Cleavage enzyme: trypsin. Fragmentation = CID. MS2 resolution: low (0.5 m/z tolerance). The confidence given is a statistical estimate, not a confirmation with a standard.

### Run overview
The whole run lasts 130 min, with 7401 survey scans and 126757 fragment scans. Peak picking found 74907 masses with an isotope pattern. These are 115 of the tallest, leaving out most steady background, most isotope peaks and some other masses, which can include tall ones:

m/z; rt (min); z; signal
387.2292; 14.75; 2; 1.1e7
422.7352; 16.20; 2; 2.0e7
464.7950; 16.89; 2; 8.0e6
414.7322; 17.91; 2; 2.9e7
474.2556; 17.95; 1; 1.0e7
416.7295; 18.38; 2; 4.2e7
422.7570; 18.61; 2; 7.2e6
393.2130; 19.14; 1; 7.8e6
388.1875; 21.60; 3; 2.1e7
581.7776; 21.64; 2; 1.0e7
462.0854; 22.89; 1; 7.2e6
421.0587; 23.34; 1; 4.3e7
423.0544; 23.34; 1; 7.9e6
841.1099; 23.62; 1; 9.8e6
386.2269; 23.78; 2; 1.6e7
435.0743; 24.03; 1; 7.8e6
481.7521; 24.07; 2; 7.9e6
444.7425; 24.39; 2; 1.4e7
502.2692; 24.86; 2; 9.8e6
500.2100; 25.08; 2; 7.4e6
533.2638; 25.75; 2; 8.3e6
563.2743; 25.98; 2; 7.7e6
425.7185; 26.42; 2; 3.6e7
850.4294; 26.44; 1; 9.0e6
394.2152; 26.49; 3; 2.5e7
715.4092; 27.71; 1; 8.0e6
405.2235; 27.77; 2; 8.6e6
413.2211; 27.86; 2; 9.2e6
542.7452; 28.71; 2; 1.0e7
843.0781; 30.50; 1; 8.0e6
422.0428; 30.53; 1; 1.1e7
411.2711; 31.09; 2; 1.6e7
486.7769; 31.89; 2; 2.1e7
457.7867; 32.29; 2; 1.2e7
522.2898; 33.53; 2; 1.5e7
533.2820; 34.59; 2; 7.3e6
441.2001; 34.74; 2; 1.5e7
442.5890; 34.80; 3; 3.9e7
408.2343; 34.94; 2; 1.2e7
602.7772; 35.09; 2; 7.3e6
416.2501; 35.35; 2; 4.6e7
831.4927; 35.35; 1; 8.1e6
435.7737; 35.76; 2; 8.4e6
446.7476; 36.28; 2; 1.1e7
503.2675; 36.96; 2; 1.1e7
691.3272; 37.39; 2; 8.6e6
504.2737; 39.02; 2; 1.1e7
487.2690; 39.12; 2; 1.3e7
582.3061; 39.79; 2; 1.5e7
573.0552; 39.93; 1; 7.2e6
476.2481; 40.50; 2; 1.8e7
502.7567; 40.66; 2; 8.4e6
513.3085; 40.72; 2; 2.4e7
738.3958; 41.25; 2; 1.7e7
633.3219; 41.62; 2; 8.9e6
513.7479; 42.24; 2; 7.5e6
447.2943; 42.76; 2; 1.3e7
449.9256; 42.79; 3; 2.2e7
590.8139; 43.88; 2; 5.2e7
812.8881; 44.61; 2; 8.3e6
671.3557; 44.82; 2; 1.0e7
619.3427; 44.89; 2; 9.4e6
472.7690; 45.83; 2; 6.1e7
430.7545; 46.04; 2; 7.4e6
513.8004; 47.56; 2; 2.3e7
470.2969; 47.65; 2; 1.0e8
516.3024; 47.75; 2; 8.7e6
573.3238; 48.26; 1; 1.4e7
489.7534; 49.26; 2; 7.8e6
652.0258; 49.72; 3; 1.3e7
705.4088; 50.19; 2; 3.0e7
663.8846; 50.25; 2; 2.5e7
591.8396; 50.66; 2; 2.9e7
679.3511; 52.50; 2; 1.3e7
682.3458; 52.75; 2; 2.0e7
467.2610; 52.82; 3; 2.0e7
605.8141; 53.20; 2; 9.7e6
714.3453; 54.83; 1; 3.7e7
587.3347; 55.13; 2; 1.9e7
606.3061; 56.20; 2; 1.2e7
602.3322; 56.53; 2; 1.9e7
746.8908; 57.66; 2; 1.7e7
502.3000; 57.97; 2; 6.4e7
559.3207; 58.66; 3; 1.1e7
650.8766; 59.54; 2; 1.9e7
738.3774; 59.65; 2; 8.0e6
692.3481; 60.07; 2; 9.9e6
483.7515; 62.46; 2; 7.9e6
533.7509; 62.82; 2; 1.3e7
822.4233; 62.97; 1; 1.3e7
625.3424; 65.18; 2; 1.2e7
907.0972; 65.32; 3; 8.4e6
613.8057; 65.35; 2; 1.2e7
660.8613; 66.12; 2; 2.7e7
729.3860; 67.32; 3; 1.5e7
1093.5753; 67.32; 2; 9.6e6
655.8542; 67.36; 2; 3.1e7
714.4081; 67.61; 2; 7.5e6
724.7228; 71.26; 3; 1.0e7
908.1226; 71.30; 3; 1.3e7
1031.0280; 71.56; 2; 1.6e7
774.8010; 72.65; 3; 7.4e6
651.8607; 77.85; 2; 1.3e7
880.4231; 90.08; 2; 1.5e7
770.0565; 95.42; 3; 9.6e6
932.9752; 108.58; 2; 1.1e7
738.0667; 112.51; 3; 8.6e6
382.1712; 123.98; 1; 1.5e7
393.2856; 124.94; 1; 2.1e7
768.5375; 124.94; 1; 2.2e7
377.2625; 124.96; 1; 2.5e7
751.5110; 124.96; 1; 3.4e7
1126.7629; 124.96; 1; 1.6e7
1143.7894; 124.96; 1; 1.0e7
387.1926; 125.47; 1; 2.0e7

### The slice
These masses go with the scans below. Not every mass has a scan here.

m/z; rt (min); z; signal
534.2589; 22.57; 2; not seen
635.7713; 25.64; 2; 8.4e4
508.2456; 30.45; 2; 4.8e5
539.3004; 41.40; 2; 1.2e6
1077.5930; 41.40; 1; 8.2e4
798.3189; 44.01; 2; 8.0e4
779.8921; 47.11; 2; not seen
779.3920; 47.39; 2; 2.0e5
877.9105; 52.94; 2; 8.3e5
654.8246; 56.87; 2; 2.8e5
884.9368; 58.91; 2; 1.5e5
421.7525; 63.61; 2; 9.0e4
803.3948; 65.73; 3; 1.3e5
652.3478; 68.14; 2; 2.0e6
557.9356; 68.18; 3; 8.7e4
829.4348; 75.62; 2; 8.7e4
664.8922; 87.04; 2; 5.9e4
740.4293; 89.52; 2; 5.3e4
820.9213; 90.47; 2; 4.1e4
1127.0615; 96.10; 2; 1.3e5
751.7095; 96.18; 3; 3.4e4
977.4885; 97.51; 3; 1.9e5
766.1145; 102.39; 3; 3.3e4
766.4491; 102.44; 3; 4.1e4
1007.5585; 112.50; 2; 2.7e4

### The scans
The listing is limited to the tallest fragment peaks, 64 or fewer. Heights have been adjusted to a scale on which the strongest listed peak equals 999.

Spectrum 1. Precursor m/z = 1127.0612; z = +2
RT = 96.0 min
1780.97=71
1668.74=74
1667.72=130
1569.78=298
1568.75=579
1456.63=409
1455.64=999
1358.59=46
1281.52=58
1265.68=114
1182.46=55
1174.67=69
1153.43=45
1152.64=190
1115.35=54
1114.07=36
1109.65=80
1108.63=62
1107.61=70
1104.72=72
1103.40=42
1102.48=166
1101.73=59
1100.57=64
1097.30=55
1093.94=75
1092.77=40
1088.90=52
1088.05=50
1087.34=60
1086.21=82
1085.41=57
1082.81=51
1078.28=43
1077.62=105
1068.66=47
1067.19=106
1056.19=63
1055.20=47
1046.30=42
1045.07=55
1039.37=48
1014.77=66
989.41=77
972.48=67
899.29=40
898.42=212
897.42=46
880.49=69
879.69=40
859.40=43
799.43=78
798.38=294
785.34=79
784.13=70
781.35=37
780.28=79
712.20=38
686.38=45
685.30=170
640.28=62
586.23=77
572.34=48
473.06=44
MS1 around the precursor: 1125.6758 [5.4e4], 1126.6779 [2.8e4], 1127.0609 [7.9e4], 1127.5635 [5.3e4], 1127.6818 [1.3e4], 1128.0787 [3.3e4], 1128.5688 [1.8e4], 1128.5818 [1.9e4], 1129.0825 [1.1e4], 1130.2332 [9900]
Best candidate: DEDLLVLPTDAVLFEDSSFK (highly likely)
Peak annotations: 712.20 [y6] | 859.40 [y7] | 972.48 [y8] | 1358.59 [y12] | 1455.64 [y13] | 1568.75 [y14] | 1667.72 [y15] | 1780.97 [y16] | 473.06 [b4] | 586.23 [b5] | 685.30 [b6] | 798.38 [b7] | 1182.46 [b11] | 1281.52 [b12] | 780.28 [b7-H2O] | 686.38 [b6 M+1] | 799.43 [b7 M+1] | 1456.63 [y13 M+1] | 1569.78 [y14 M+1] | 1668.74 [y15 M+1]

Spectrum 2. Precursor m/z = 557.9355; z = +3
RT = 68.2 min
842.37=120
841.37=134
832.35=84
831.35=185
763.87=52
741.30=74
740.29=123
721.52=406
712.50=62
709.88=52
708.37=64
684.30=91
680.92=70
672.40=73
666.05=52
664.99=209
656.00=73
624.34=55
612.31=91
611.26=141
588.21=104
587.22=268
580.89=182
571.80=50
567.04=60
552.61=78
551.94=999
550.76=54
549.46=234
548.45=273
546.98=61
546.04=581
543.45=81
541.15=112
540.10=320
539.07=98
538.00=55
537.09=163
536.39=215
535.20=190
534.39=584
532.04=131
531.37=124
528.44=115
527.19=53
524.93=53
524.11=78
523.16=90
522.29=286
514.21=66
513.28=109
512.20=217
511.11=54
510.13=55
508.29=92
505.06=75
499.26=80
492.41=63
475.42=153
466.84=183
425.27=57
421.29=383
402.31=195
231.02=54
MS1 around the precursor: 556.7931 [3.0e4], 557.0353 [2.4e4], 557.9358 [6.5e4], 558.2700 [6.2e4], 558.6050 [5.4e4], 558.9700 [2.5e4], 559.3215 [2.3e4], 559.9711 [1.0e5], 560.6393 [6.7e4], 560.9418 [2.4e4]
Best candidate: DDIKDPFTEVSMFK (almost certain)
Peak annotations: 425.27 [y3] | 512.20 [y4] | 611.26 [y5] | 740.29 [y6] | 841.37 [y7] | 421.29 [y7²⁺] | 543.45 [y9²⁺] | 664.99 [y11²⁺] | 721.52 [y12²⁺] | 231.02 [b2] | 587.22 [b5] | 684.30 [b6] | 831.35 [b7] | 466.84 [b8²⁺] | 531.37 [b9²⁺] | 580.89 [b10²⁺] | 624.34 [b11²⁺] | 534.39 [y9-H2O²⁺] | 522.29 [b9-H2O²⁺] | 551.94 [parent-H2O³⁺] | 588.21 [b5 M+1] | 741.30 [y6 M+1] | 832.35 [b7 M+1]

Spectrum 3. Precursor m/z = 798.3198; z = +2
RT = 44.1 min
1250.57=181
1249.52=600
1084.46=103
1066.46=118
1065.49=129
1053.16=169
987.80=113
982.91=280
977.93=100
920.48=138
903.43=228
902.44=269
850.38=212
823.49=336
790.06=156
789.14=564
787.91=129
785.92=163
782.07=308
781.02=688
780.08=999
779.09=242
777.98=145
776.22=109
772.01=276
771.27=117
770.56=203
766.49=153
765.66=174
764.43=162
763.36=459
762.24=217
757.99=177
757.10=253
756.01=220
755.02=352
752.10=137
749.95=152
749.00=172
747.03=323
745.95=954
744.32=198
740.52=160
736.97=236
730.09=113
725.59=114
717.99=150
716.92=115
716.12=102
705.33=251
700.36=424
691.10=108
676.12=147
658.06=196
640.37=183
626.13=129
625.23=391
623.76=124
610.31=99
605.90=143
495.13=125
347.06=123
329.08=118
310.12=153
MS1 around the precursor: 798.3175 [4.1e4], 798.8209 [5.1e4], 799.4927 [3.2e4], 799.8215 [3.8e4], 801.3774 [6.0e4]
Best candidate: EGC[Carbamidomethyl]PSYFNESDYK (highly likely)
Peak annotations: 310.12 [y2] | 755.02 [y6] | 902.44 [y7] | 1065.49 [y8] | 1249.52 [y10] | 625.23 [y10²⁺] | 705.33 [y11²⁺] | 347.06 [b3] | 1084.46 [b9] | 495.13 [y4-NH3] | 329.08 [b3-H2O] | 789.14 [parent-H2O²⁺] | 756.01 [y6 M+1] | 1250.57 [y10 M+1]

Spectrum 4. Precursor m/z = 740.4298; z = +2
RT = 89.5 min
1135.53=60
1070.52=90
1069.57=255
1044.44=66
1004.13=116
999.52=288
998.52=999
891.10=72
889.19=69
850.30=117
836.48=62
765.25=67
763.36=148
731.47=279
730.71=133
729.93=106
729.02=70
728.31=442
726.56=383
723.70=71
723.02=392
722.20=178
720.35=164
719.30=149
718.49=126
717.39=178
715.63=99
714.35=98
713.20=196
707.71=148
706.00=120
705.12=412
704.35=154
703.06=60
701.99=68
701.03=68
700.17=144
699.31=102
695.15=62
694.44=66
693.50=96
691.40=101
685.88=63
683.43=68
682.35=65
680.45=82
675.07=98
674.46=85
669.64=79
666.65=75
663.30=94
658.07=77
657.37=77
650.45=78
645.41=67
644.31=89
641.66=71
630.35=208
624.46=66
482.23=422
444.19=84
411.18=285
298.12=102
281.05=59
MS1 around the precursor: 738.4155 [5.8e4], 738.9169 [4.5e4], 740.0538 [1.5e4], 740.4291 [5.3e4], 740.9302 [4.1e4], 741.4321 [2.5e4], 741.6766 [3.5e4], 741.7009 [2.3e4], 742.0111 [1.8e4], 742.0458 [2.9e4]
Best candidate: [Acetyl]-AALLAPAISGEVGLR (almost certain)
Peak annotations: 444.19 [y4] | 630.35 [y6] | 717.39 [y7] | 998.52 [y10] | 1069.57 [y11] | 298.12 [b3] | 411.18 [b4] | 482.23 [b5] | 650.45 [b7] | 763.36 [b8] | 1135.53 [b12] | 699.31 [y7-H2O] | 731.47 [parent-H2O²⁺] | 999.52 [y10 M+1] | 1070.52 [y11 M+1]

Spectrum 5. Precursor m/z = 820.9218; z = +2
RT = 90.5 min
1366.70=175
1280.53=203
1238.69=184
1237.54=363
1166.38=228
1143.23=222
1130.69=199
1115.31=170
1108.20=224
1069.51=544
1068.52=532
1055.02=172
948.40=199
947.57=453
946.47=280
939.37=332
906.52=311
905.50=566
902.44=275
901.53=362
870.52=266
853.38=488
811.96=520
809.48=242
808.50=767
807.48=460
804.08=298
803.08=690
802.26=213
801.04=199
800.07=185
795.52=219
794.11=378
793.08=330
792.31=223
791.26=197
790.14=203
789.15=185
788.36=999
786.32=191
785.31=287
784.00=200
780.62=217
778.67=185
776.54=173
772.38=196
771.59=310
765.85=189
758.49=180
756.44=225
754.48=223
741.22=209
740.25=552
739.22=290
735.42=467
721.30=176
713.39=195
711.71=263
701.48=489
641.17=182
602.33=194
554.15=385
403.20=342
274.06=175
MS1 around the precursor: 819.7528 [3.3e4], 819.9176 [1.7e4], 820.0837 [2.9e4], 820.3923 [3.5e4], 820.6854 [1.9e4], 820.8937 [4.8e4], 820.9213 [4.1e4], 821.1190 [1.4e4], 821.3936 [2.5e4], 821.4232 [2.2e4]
Best candidate: [Gln->pyro-Glu]-QDEGLDVIGEGLATLK (highly likely)
Peak annotations: 602.33 [y6] | 788.36 [y8] | 901.53 [y9] | 641.17 [b6] | 740.25 [b7] | 853.38 [b8] | 1280.53 [b13] | 713.39 [y7-H2O] | 811.96 [parent-H2O²⁺] | 741.22 [b7 M+1]

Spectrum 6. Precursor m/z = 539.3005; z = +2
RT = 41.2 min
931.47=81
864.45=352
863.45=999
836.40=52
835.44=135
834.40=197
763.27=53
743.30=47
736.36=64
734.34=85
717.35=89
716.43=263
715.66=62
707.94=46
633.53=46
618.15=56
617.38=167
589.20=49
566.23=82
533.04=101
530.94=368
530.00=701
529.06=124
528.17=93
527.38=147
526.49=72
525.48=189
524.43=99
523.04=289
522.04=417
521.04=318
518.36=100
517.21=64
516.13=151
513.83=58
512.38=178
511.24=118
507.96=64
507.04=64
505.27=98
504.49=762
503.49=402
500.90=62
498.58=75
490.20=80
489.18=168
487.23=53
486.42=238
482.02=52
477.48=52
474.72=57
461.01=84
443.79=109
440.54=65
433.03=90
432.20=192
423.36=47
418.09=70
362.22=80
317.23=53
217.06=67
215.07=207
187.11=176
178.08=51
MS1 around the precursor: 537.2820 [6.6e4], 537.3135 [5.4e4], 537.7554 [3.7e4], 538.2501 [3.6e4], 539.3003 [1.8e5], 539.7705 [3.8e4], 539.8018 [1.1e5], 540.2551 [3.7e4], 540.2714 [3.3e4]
Best candidate: TLFVQADGVK (highly likely)
Peak annotations: 418.09 [y4] | 489.18 [y5] | 617.38 [y6] | 716.43 [y7] | 863.45 [y8] | 432.20 [y8²⁺] | 215.07 [b2] | 362.22 [b3] | 589.20 [b5] | 931.47 [b9] | 187.11 [a2] | 530.00 [parent-H2O²⁺] | 717.35 [y7 M+1] | 864.45 [y8 M+1]

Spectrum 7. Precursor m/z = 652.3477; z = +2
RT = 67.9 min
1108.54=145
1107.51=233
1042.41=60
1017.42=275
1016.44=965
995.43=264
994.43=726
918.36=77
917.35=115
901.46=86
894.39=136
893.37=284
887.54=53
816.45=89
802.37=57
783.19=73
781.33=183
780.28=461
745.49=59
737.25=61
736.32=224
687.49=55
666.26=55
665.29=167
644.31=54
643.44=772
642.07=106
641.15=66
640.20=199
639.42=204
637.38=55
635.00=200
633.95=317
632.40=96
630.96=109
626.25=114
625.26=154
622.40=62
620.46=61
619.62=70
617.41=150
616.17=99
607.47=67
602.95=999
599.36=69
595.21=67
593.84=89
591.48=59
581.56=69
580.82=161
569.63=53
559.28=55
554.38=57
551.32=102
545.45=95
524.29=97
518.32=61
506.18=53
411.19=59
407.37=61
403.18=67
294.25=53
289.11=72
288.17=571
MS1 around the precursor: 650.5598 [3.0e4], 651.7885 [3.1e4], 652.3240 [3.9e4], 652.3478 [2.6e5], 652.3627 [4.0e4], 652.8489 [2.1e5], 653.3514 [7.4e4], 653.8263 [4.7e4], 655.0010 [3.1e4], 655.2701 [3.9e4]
Best candidate: VPITLDFDDIR (almost certain)
Peak annotations: 288.17 [y2] | 403.18 [y3] | 518.32 [y4] | 665.29 [y5] | 780.28 [y6] | 893.37 [y7] | 994.43 [y8] | 1107.51 [y9] | 554.38 [y9²⁺] | 602.95 [y10²⁺] | 411.19 [b4] | 524.29 [b5] | 639.42 [b6] | 901.46 [b8] | 1016.44 [b9] | 643.44 [parent-H2O²⁺] | 666.26 [y5 M+1] | 781.33 [y6 M+1] | 894.39 [y7 M+1] | 995.43 [y8 M+1] | 1017.42 [b9 M+1] | 1108.54 [y9 M+1]

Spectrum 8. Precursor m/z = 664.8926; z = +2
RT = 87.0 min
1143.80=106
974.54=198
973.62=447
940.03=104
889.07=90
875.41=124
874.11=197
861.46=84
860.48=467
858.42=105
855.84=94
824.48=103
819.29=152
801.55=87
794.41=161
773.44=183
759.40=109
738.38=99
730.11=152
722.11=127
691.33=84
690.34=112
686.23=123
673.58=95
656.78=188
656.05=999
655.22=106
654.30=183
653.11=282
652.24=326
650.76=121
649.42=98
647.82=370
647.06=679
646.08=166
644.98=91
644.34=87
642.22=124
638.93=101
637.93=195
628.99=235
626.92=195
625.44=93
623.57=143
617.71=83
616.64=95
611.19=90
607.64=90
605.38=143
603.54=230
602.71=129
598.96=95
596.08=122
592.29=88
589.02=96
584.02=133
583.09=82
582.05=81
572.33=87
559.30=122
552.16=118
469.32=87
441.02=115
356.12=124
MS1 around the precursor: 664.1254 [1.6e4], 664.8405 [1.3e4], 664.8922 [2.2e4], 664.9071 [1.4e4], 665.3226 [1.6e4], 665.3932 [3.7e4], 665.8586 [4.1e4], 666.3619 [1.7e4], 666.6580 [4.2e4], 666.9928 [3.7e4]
Best candidate: GQGIISTLADLLK (highly likely)
Peak annotations: 559.30 [y5] | 773.44 [y7] | 860.48 [y8] | 973.62 [y9] | 1143.80 [y11] | 356.12 [b4] | 469.32 [b5] | 824.48 [b9-NH3] | 656.05 [parent-H2O²⁺] | 861.46 [y8 M+1] | 974.54 [y9 M+1]

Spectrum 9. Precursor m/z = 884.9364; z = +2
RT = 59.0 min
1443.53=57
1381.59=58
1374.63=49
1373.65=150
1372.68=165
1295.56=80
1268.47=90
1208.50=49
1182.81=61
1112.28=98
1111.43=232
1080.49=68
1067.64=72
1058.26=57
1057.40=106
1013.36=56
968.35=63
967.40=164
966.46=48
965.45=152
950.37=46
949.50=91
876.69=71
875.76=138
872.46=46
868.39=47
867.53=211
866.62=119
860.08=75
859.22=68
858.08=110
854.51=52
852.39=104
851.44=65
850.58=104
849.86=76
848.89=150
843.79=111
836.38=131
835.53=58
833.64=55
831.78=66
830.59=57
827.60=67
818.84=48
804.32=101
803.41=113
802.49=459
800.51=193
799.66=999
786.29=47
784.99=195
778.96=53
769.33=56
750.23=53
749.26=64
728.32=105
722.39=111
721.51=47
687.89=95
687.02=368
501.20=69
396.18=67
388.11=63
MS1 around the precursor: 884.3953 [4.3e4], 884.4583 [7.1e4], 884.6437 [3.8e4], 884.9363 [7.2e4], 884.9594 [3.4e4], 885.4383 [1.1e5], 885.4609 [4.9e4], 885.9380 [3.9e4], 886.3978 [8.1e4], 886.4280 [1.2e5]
Best candidate: TVIC[Carbamidomethyl]SQDYPGFIVNR (almost certain)
Peak annotations: 388.11 [y3] | 501.20 [y4] | 802.49 [y7] | 965.45 [y8] | 1080.49 [y9] | 1208.50 [y10] | 1295.56 [y11] | 728.32 [y12²⁺] | 784.99 [y13²⁺] | 967.40 [b8] | 1268.47 [b11] | 1381.59 [b12] | 786.29 [b7-H2O] | 949.50 [b8-H2O] | 875.76 [parent-H2O²⁺] | 803.41 [y7 M+1] | 966.46 [y8 M+1] | 968.35 [b8 M+1]

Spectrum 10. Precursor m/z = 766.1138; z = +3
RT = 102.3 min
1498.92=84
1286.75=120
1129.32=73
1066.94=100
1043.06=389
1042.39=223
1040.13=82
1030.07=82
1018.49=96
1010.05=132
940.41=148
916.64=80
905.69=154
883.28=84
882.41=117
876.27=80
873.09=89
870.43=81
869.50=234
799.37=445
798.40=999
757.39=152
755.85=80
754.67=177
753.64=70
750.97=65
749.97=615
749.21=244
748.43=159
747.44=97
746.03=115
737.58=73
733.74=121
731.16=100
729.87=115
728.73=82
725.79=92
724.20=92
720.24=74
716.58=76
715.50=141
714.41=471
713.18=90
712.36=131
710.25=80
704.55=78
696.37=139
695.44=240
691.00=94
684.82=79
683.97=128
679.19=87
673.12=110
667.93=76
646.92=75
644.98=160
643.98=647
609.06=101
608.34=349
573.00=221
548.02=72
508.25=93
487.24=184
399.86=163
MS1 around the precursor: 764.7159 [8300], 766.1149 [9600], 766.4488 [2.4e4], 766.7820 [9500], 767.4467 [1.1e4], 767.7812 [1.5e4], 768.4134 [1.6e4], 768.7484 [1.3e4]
Best candidate: LVPPPLLWLVVEAAPDVPATAK (highly likely)
Peak annotations: 487.24 [y5] | 798.40 [y8] | 399.86 [y8²⁺] | 869.50 [y9] | 940.41 [y10] | 691.00 [y14²⁺] | 1043.06 [y20²⁺] | 916.64 [b8] | 679.19 [b12²⁺] | 714.41 [b13²⁺] | 1498.92 [b14] | 749.97 [b14²⁺] | 905.69 [b17²⁺] | 1040.13 [b20²⁺] | 712.36 [b7-H2O] | 799.37 [y8 M+1] | 870.43 [y9 M+1]

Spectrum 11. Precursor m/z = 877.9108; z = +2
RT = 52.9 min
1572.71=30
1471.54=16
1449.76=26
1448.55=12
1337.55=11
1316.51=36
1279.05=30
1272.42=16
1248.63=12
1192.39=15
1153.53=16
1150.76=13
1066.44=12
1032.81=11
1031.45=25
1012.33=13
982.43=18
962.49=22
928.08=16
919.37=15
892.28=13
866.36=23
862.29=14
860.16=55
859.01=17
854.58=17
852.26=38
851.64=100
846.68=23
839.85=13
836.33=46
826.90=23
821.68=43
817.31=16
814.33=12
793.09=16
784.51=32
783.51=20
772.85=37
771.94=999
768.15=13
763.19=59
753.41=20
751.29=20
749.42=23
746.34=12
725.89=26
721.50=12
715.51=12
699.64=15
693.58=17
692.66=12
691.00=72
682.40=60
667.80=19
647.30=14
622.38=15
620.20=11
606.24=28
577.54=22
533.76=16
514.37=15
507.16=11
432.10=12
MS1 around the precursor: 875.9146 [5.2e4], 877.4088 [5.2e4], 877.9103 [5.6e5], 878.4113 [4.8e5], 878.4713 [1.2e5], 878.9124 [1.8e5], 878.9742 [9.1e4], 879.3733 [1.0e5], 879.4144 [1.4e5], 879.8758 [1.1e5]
Best candidate: LVPEYSSLDEDSIC[Carbamidomethyl]K (almost certain)
Peak annotations: 751.29 [y6] | 866.36 [y7] | 577.54 [y10²⁺] | 1316.51 [y11] | 771.94 [y13²⁺] | 821.68 [y14²⁺] | 962.49 [y8-NH3]

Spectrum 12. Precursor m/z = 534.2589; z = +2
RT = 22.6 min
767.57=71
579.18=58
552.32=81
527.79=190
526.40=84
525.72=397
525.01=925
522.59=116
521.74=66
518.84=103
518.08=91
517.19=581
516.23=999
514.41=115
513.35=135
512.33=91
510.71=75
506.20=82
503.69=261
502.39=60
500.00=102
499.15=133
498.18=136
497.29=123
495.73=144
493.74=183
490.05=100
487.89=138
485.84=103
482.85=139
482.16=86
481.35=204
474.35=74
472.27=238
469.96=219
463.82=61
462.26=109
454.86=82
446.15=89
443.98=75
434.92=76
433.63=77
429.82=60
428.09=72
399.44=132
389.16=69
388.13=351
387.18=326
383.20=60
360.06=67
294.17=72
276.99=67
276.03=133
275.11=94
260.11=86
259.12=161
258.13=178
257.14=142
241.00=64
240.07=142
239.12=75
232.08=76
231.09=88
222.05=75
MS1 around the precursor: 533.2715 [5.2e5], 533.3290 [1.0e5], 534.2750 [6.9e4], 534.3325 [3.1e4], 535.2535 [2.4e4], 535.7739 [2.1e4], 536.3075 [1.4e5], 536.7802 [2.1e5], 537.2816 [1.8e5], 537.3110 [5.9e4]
Best candidate: GENSGAYITR (about even)
Peak annotations: 276.03 [y2] | 552.32 [y4] | 767.57 [y7] | 388.13 [b4] | 516.23 [b6] | 258.13 [y2-H2O] | 428.09 [b5-NH3] | 498.18 [b6-H2O] | 360.06 [a4] | 525.01 [parent-H2O²⁺]

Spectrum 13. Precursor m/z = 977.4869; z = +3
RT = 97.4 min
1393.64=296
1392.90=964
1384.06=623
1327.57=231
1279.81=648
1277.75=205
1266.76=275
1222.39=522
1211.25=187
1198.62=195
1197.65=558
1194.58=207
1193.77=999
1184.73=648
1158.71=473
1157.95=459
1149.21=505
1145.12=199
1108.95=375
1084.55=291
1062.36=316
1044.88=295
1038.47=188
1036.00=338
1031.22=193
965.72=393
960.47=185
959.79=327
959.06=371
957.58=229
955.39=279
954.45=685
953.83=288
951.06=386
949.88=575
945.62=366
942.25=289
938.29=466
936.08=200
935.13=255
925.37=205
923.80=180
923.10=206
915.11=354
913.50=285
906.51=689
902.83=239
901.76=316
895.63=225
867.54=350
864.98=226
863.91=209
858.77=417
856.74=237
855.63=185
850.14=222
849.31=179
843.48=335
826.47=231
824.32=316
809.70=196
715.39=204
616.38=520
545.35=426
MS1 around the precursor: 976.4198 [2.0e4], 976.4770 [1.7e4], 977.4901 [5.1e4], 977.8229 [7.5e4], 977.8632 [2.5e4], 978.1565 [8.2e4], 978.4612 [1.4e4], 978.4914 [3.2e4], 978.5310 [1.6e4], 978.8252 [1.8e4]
Best candidate: NDHDIFQTFEGDNTVLLQQVAGDLLK (highly likely)
Peak annotations: 545.35 [y5] | 616.38 [y6] | 715.39 [y7] | 843.48 [y8] | 1084.55 [y10] | 1197.65 [y11] | 1031.22 [y19²⁺] | 867.54 [b15²⁺] | 923.80 [b16²⁺] | 1044.88 [b18²⁺] | 1108.95 [b19²⁺] | 1157.95 [b20²⁺] | 1193.77 [b21²⁺] | 1222.39 [b22²⁺] | 1279.81 [b23²⁺] | 1392.90 [b25²⁺] | 826.47 [y8-NH3] | 1198.62 [y11 M+1]

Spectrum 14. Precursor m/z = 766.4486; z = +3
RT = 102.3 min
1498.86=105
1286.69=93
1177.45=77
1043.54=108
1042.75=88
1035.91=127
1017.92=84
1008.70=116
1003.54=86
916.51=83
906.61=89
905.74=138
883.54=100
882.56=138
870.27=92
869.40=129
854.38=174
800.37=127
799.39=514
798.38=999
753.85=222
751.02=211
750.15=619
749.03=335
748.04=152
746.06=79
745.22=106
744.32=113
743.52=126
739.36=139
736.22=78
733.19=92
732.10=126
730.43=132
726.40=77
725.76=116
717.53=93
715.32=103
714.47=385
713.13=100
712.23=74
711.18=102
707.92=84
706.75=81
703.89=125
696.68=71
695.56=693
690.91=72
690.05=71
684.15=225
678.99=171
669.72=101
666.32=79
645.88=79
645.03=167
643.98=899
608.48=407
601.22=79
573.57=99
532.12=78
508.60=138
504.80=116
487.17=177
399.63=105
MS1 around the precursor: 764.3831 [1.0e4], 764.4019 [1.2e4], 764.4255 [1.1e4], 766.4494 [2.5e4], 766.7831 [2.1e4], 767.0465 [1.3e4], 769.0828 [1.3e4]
Best candidate: LVPPPLLWLVVEAAPDVPATAK isolated at M+1 (highly likely)
Peak annotations: 487.17 [y5] | 798.38 [y8] | 399.63 [y8²⁺] | 869.40 [y9] | 690.91 [y14²⁺] | 1042.75 [y20²⁺] | 730.43 [b7] | 916.51 [b8] | 678.99 [b12²⁺] | 714.47 [b13²⁺] | 1498.86 [b14] | 750.15 [b14²⁺] | 905.74 [b17²⁺] | 799.39 [y8 M+1] | 870.27 [y9 M+1]

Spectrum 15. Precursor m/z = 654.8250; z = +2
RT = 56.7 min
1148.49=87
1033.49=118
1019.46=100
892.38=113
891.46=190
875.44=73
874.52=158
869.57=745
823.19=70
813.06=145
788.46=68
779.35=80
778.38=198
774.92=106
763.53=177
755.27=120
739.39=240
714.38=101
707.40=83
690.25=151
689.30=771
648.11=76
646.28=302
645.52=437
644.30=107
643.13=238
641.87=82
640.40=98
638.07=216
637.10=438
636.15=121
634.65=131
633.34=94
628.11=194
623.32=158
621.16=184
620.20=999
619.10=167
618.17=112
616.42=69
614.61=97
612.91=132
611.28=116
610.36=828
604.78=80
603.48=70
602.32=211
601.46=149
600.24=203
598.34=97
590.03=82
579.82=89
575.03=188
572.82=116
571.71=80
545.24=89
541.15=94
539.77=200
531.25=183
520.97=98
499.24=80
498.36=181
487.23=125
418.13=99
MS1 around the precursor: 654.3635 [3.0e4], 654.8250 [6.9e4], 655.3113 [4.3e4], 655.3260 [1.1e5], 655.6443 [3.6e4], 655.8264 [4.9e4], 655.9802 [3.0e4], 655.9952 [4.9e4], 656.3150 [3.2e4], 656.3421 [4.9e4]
Best candidate: FQSSAVSALQEAA (almost certain)
Peak annotations: 418.13 [y4] | 531.25 [y5] | 602.32 [y6] | 689.30 [y7] | 788.46 [y8] | 1033.49 [y11] | 620.20 [b6] | 707.40 [b7] | 778.38 [b8] | 891.46 [b9] | 1019.46 [b10] | 1148.49 [b11] | 645.52 [parent-H2O²⁺] | 603.48 [y6 M+1] | 621.16 [b6 M+1] | 690.25 [y7 M+1] | 779.35 [b8 M+1] | 892.38 [b9 M+1]

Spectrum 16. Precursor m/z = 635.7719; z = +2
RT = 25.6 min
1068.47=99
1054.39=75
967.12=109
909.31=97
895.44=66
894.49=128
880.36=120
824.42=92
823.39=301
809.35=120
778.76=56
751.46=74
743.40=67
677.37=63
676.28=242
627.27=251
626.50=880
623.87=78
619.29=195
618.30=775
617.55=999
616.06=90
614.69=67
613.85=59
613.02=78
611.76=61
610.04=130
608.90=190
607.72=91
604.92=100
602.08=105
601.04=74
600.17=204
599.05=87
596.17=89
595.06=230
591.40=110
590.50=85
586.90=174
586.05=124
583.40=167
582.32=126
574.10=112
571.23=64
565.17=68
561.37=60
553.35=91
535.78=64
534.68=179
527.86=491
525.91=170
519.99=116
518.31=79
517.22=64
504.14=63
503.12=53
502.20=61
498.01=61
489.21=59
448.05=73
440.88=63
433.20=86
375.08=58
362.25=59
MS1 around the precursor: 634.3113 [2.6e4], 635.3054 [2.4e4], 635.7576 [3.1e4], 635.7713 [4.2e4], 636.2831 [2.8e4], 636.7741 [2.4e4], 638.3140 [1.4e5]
Best candidate: TDC[Carbamidomethyl]AFDQAGTGK (almost certain)
Peak annotations: 362.25 [y4] | 433.20 [y5] | 561.37 [y6] | 676.28 [y7] | 823.39 [y8] | 894.49 [y9] | 1054.39 [y10] | 527.86 [y10²⁺] | 448.05 [b4] | 595.06 [b5] | 909.31 [b8] | 626.50 [parent-H2O²⁺] | 596.17 [b5 M+1] | 677.37 [y7 M+1] | 824.42 [y8 M+1] | 895.44 [y9 M+1]

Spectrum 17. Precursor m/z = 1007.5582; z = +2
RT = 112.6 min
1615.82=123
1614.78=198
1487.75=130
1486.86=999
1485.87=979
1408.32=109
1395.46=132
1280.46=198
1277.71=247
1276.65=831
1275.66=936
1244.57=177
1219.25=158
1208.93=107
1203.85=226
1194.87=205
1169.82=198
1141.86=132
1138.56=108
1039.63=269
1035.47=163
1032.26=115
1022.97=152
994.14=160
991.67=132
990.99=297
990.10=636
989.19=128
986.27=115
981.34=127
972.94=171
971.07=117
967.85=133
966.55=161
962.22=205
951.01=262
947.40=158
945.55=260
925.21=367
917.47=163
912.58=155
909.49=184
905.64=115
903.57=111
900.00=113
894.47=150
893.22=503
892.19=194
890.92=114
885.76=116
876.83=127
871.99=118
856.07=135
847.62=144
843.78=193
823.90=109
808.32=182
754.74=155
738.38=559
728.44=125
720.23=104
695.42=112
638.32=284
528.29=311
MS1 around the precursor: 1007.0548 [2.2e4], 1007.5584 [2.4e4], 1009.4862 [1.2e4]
Best candidate: DLGLEPIPSMLIFDAILR isolated at M+1 (about even)
Peak annotations: 847.62 [y7] | 1275.66 [y11] | 638.32 [y11²⁺] | 1485.87 [y13] | 1614.78 [y14] | 893.22 [y16²⁺] | 528.29 [b5] | 738.38 [b7] | 1035.47 [b10-H2O] | 894.47 [a9] | 1138.56 [a11] | 1276.65 [y11 M+1] | 1486.86 [y13 M+1] | 1615.82 [y14 M+1]

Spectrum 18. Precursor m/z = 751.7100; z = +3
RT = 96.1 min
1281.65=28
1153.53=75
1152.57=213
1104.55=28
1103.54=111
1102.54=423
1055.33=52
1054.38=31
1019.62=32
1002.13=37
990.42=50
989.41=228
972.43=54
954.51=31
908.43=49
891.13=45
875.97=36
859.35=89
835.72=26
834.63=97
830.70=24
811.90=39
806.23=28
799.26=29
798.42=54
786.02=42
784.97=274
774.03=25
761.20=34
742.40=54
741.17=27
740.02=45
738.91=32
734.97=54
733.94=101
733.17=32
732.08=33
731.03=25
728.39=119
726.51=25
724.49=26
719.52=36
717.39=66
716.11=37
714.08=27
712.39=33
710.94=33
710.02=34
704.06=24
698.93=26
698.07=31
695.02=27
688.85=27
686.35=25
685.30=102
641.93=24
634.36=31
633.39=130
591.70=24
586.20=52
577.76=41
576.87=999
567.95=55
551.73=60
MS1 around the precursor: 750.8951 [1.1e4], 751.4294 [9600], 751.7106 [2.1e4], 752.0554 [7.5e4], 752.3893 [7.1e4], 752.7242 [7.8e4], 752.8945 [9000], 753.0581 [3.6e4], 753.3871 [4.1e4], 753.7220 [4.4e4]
The same neutral mass as scan 1, at another charge and at about the same time. Shared peaks include that scan's b5, b6, b7, b12, y7 and y8.
Best candidate: DEDLLVLPTDAVLFEDSSFK (highly likely)
Peak annotations: 859.35 [y7] | 972.43 [y8] | 728.39 [y13²⁺] | 784.97 [y14²⁺] | 834.63 [y15²⁺] | 586.20 [b5] | 685.30 [b6] | 798.42 [b7] | 1281.65 [b12] | 686.35 [b6 M+1] | 799.26 [b7 M+1]

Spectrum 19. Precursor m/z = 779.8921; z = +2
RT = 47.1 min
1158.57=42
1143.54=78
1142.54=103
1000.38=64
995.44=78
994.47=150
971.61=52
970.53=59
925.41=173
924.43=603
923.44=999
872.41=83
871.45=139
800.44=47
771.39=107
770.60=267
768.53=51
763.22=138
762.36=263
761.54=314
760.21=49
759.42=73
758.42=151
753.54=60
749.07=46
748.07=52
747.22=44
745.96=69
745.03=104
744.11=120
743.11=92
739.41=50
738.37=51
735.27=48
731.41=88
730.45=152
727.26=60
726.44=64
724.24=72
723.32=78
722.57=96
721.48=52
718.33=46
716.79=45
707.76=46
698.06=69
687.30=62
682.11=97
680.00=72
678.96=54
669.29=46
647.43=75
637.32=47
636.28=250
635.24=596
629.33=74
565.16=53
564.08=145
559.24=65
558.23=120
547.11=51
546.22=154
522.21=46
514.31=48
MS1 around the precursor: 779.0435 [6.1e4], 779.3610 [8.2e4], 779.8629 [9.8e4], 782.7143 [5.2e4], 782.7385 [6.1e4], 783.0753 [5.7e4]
Best candidate: ISGSAGDVLEDNPVGK isolated at M+1 (highly likely)
Peak annotations: 514.31 [y5] | 629.33 [y6] | 758.42 [y7] | 871.45 [y8] | 970.53 [y9] | 1142.54 [y11] | 687.30 [b8] | 800.44 [b9] | 1158.57 [b12] | 669.29 [b8-H2O] | 770.60 [parent-H2O²⁺] | 759.42 [y7 M+1] | 872.41 [y8 M+1] | 1143.54 [y11 M+1]

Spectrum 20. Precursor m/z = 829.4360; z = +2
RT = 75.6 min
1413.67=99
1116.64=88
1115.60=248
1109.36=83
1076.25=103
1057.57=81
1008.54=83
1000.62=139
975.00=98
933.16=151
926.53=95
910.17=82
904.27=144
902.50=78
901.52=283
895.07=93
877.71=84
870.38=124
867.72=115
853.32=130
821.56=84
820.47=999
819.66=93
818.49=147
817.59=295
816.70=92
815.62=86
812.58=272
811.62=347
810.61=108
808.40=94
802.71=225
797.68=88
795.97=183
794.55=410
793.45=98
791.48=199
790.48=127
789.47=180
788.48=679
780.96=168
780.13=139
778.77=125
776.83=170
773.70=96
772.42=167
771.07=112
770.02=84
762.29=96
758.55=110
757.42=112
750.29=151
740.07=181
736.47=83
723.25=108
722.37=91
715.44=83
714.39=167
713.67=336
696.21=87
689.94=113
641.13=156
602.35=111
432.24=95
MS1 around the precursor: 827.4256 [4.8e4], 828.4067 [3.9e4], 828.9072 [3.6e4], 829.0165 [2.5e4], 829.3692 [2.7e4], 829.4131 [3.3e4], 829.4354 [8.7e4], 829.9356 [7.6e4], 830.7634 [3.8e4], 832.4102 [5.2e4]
Against scan 5, this peptide measures about 17.03 Da heavier. Shared peaks include that scan's y6, y8 and y9. Moved by the same mass: scan 5's b7 to 757.42, b8 to 870.38.
Best candidate: QDEGLDVIGEGLATLK (highly likely)
Peak annotations: 432.24 [y4] | 602.35 [y6] | 788.48 [y8] | 901.52 [y9] | 1000.62 [y10] | 1115.60 [y11] | 757.42 [b7] | 870.38 [b8] | 714.39 [y7-NH3] | 641.13 [b6-NH3] | 853.32 [b8-NH3] | 820.47 [parent-H2O²⁺] | 715.44 [y7-NH3 M+1] | 789.47 [y8 M+1] | 902.50 [y9 M+1] | 1116.64 [y11 M+1]

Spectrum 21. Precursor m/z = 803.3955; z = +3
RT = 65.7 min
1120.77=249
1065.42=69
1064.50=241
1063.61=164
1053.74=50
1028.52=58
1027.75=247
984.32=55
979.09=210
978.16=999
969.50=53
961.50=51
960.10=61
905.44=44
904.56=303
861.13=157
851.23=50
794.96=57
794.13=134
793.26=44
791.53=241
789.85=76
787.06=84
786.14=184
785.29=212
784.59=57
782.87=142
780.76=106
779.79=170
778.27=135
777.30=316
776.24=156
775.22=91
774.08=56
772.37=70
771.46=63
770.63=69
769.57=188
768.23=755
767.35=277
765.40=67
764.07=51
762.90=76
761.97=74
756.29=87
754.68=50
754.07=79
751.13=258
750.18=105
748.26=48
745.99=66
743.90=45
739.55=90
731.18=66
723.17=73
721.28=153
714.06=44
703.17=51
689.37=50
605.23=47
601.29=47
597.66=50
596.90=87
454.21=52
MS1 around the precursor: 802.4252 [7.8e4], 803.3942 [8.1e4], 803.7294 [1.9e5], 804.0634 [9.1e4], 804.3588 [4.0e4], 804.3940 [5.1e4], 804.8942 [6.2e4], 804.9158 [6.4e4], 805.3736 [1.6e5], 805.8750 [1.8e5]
Best candidate: APDAVFSTAATALKPEDAFDTNR (almost certain)
Peak annotations: 1064.50 [y9] | 596.90 [y10²⁺] | 739.55 [y13²⁺] | 775.22 [y14²⁺] | 861.13 [y16²⁺] | 904.56 [y17²⁺] | 978.16 [y18²⁺] | 1027.75 [y19²⁺] | 1120.77 [y21²⁺] | 779.79 [y22³⁺] | 454.21 [b5] | 601.29 [b6] | 721.28 [b15²⁺] | 777.30 [b16-H2O²⁺ or b16-NH3²⁺] | 1065.42 [y9 M+1]

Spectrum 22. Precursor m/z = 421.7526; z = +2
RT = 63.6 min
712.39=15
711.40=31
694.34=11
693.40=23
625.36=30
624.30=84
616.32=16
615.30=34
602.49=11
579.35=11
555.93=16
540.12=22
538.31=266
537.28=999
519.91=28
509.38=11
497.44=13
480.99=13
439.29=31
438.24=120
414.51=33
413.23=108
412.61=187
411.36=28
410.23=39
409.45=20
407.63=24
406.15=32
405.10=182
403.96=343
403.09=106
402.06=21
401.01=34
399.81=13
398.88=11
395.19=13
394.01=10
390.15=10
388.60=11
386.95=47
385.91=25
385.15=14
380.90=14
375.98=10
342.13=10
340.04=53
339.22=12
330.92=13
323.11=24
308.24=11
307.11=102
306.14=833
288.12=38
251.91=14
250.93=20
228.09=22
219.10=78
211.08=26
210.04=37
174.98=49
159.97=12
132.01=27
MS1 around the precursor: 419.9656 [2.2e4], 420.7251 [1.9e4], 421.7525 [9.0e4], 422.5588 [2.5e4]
Best candidate: LNPLVSSL (almost certain)
Peak annotations: 132.01 [y1] | 219.10 [y2] | 306.14 [y3] | 615.30 [y6] | 228.09 [b2] | 438.24 [b4] | 537.28 [b5] | 624.30 [b6] | 288.12 [y3-H2O] | 210.04 [b2-H2O] | 693.40 [b7-H2O] | 410.23 [a4] | 412.61 [parent-H2O²⁺] | 439.29 [b4 M+1] | 538.31 [b5 M+1] | 616.32 [y6 M+1] | 625.36 [b6 M+1]

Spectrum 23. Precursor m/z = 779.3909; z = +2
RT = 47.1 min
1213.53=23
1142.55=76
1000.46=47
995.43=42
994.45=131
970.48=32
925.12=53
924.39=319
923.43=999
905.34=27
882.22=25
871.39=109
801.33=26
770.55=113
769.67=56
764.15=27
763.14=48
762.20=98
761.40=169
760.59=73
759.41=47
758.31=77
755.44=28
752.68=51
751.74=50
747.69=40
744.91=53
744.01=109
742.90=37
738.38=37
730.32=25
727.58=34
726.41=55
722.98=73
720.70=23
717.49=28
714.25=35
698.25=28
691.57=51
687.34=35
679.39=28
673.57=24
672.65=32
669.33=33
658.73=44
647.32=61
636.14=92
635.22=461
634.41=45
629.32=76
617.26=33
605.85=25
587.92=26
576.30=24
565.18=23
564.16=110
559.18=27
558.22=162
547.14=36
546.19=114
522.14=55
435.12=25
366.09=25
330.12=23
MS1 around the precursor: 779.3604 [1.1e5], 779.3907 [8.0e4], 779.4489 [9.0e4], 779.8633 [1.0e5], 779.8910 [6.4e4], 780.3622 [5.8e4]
Best candidate: ISGSAGDVLEDNPVGK (highly likely)
Peak annotations: 629.32 [y6] | 758.31 [y7] | 871.39 [y8] | 970.48 [y9] | 1142.55 [y11] | 1213.53 [y12] | 687.34 [b8] | 669.33 [b8-H2O] | 770.55 [parent-H2O²⁺] | 759.41 [y7 M+1]

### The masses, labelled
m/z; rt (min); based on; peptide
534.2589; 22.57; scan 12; GENSGAYITR (only a guess)
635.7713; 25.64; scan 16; TDC[Carbamidomethyl]AFDQAGTGK
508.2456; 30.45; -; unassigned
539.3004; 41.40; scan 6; TLFVQADGVK
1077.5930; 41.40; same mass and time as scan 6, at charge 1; TLFVQADGVK
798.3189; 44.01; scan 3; EGC[Carbamidomethyl]PSYFNESDYK
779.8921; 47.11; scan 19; ISGSAGDVLEDNPVGK isolated at M+1
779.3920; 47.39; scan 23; ISGSAGDVLEDNPVGK
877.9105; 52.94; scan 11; LVPEYSSLDEDSIC[Carbamidomethyl]K
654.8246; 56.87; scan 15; FQSSAVSALQEAA
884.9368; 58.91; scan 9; TVIC[Carbamidomethyl]SQDYPGFIVNR
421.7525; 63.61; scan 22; LNPLVSSL
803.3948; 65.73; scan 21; APDAVFSTAATALKPEDAFDTNR
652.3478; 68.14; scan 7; VPITLDFDDIR
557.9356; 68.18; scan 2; DDIKDPFTEVSMFK
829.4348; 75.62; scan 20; QDEGLDVIGEGLATLK
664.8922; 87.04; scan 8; GQGIISTLADLLK
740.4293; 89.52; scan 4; [Acetyl]-AALLAPAISGEVGLR
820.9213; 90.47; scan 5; [Gln->pyro-Glu]-QDEGLDVIGEGLATLK
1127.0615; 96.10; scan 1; DEDLLVLPTDAVLFEDSSFK
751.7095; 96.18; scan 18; DEDLLVLPTDAVLFEDSSFK
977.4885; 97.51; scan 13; NDHDIFQTFEGDNTVLLQQVAGDLLK
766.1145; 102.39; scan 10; LVPPPLLWLVVEAAPDVPATAK
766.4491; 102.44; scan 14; LVPPPLLWLVVEAAPDVPATAK isolated at M+1
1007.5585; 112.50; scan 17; DLGLEPIPSMLIFDAILR isolated at M+1 (only a guess)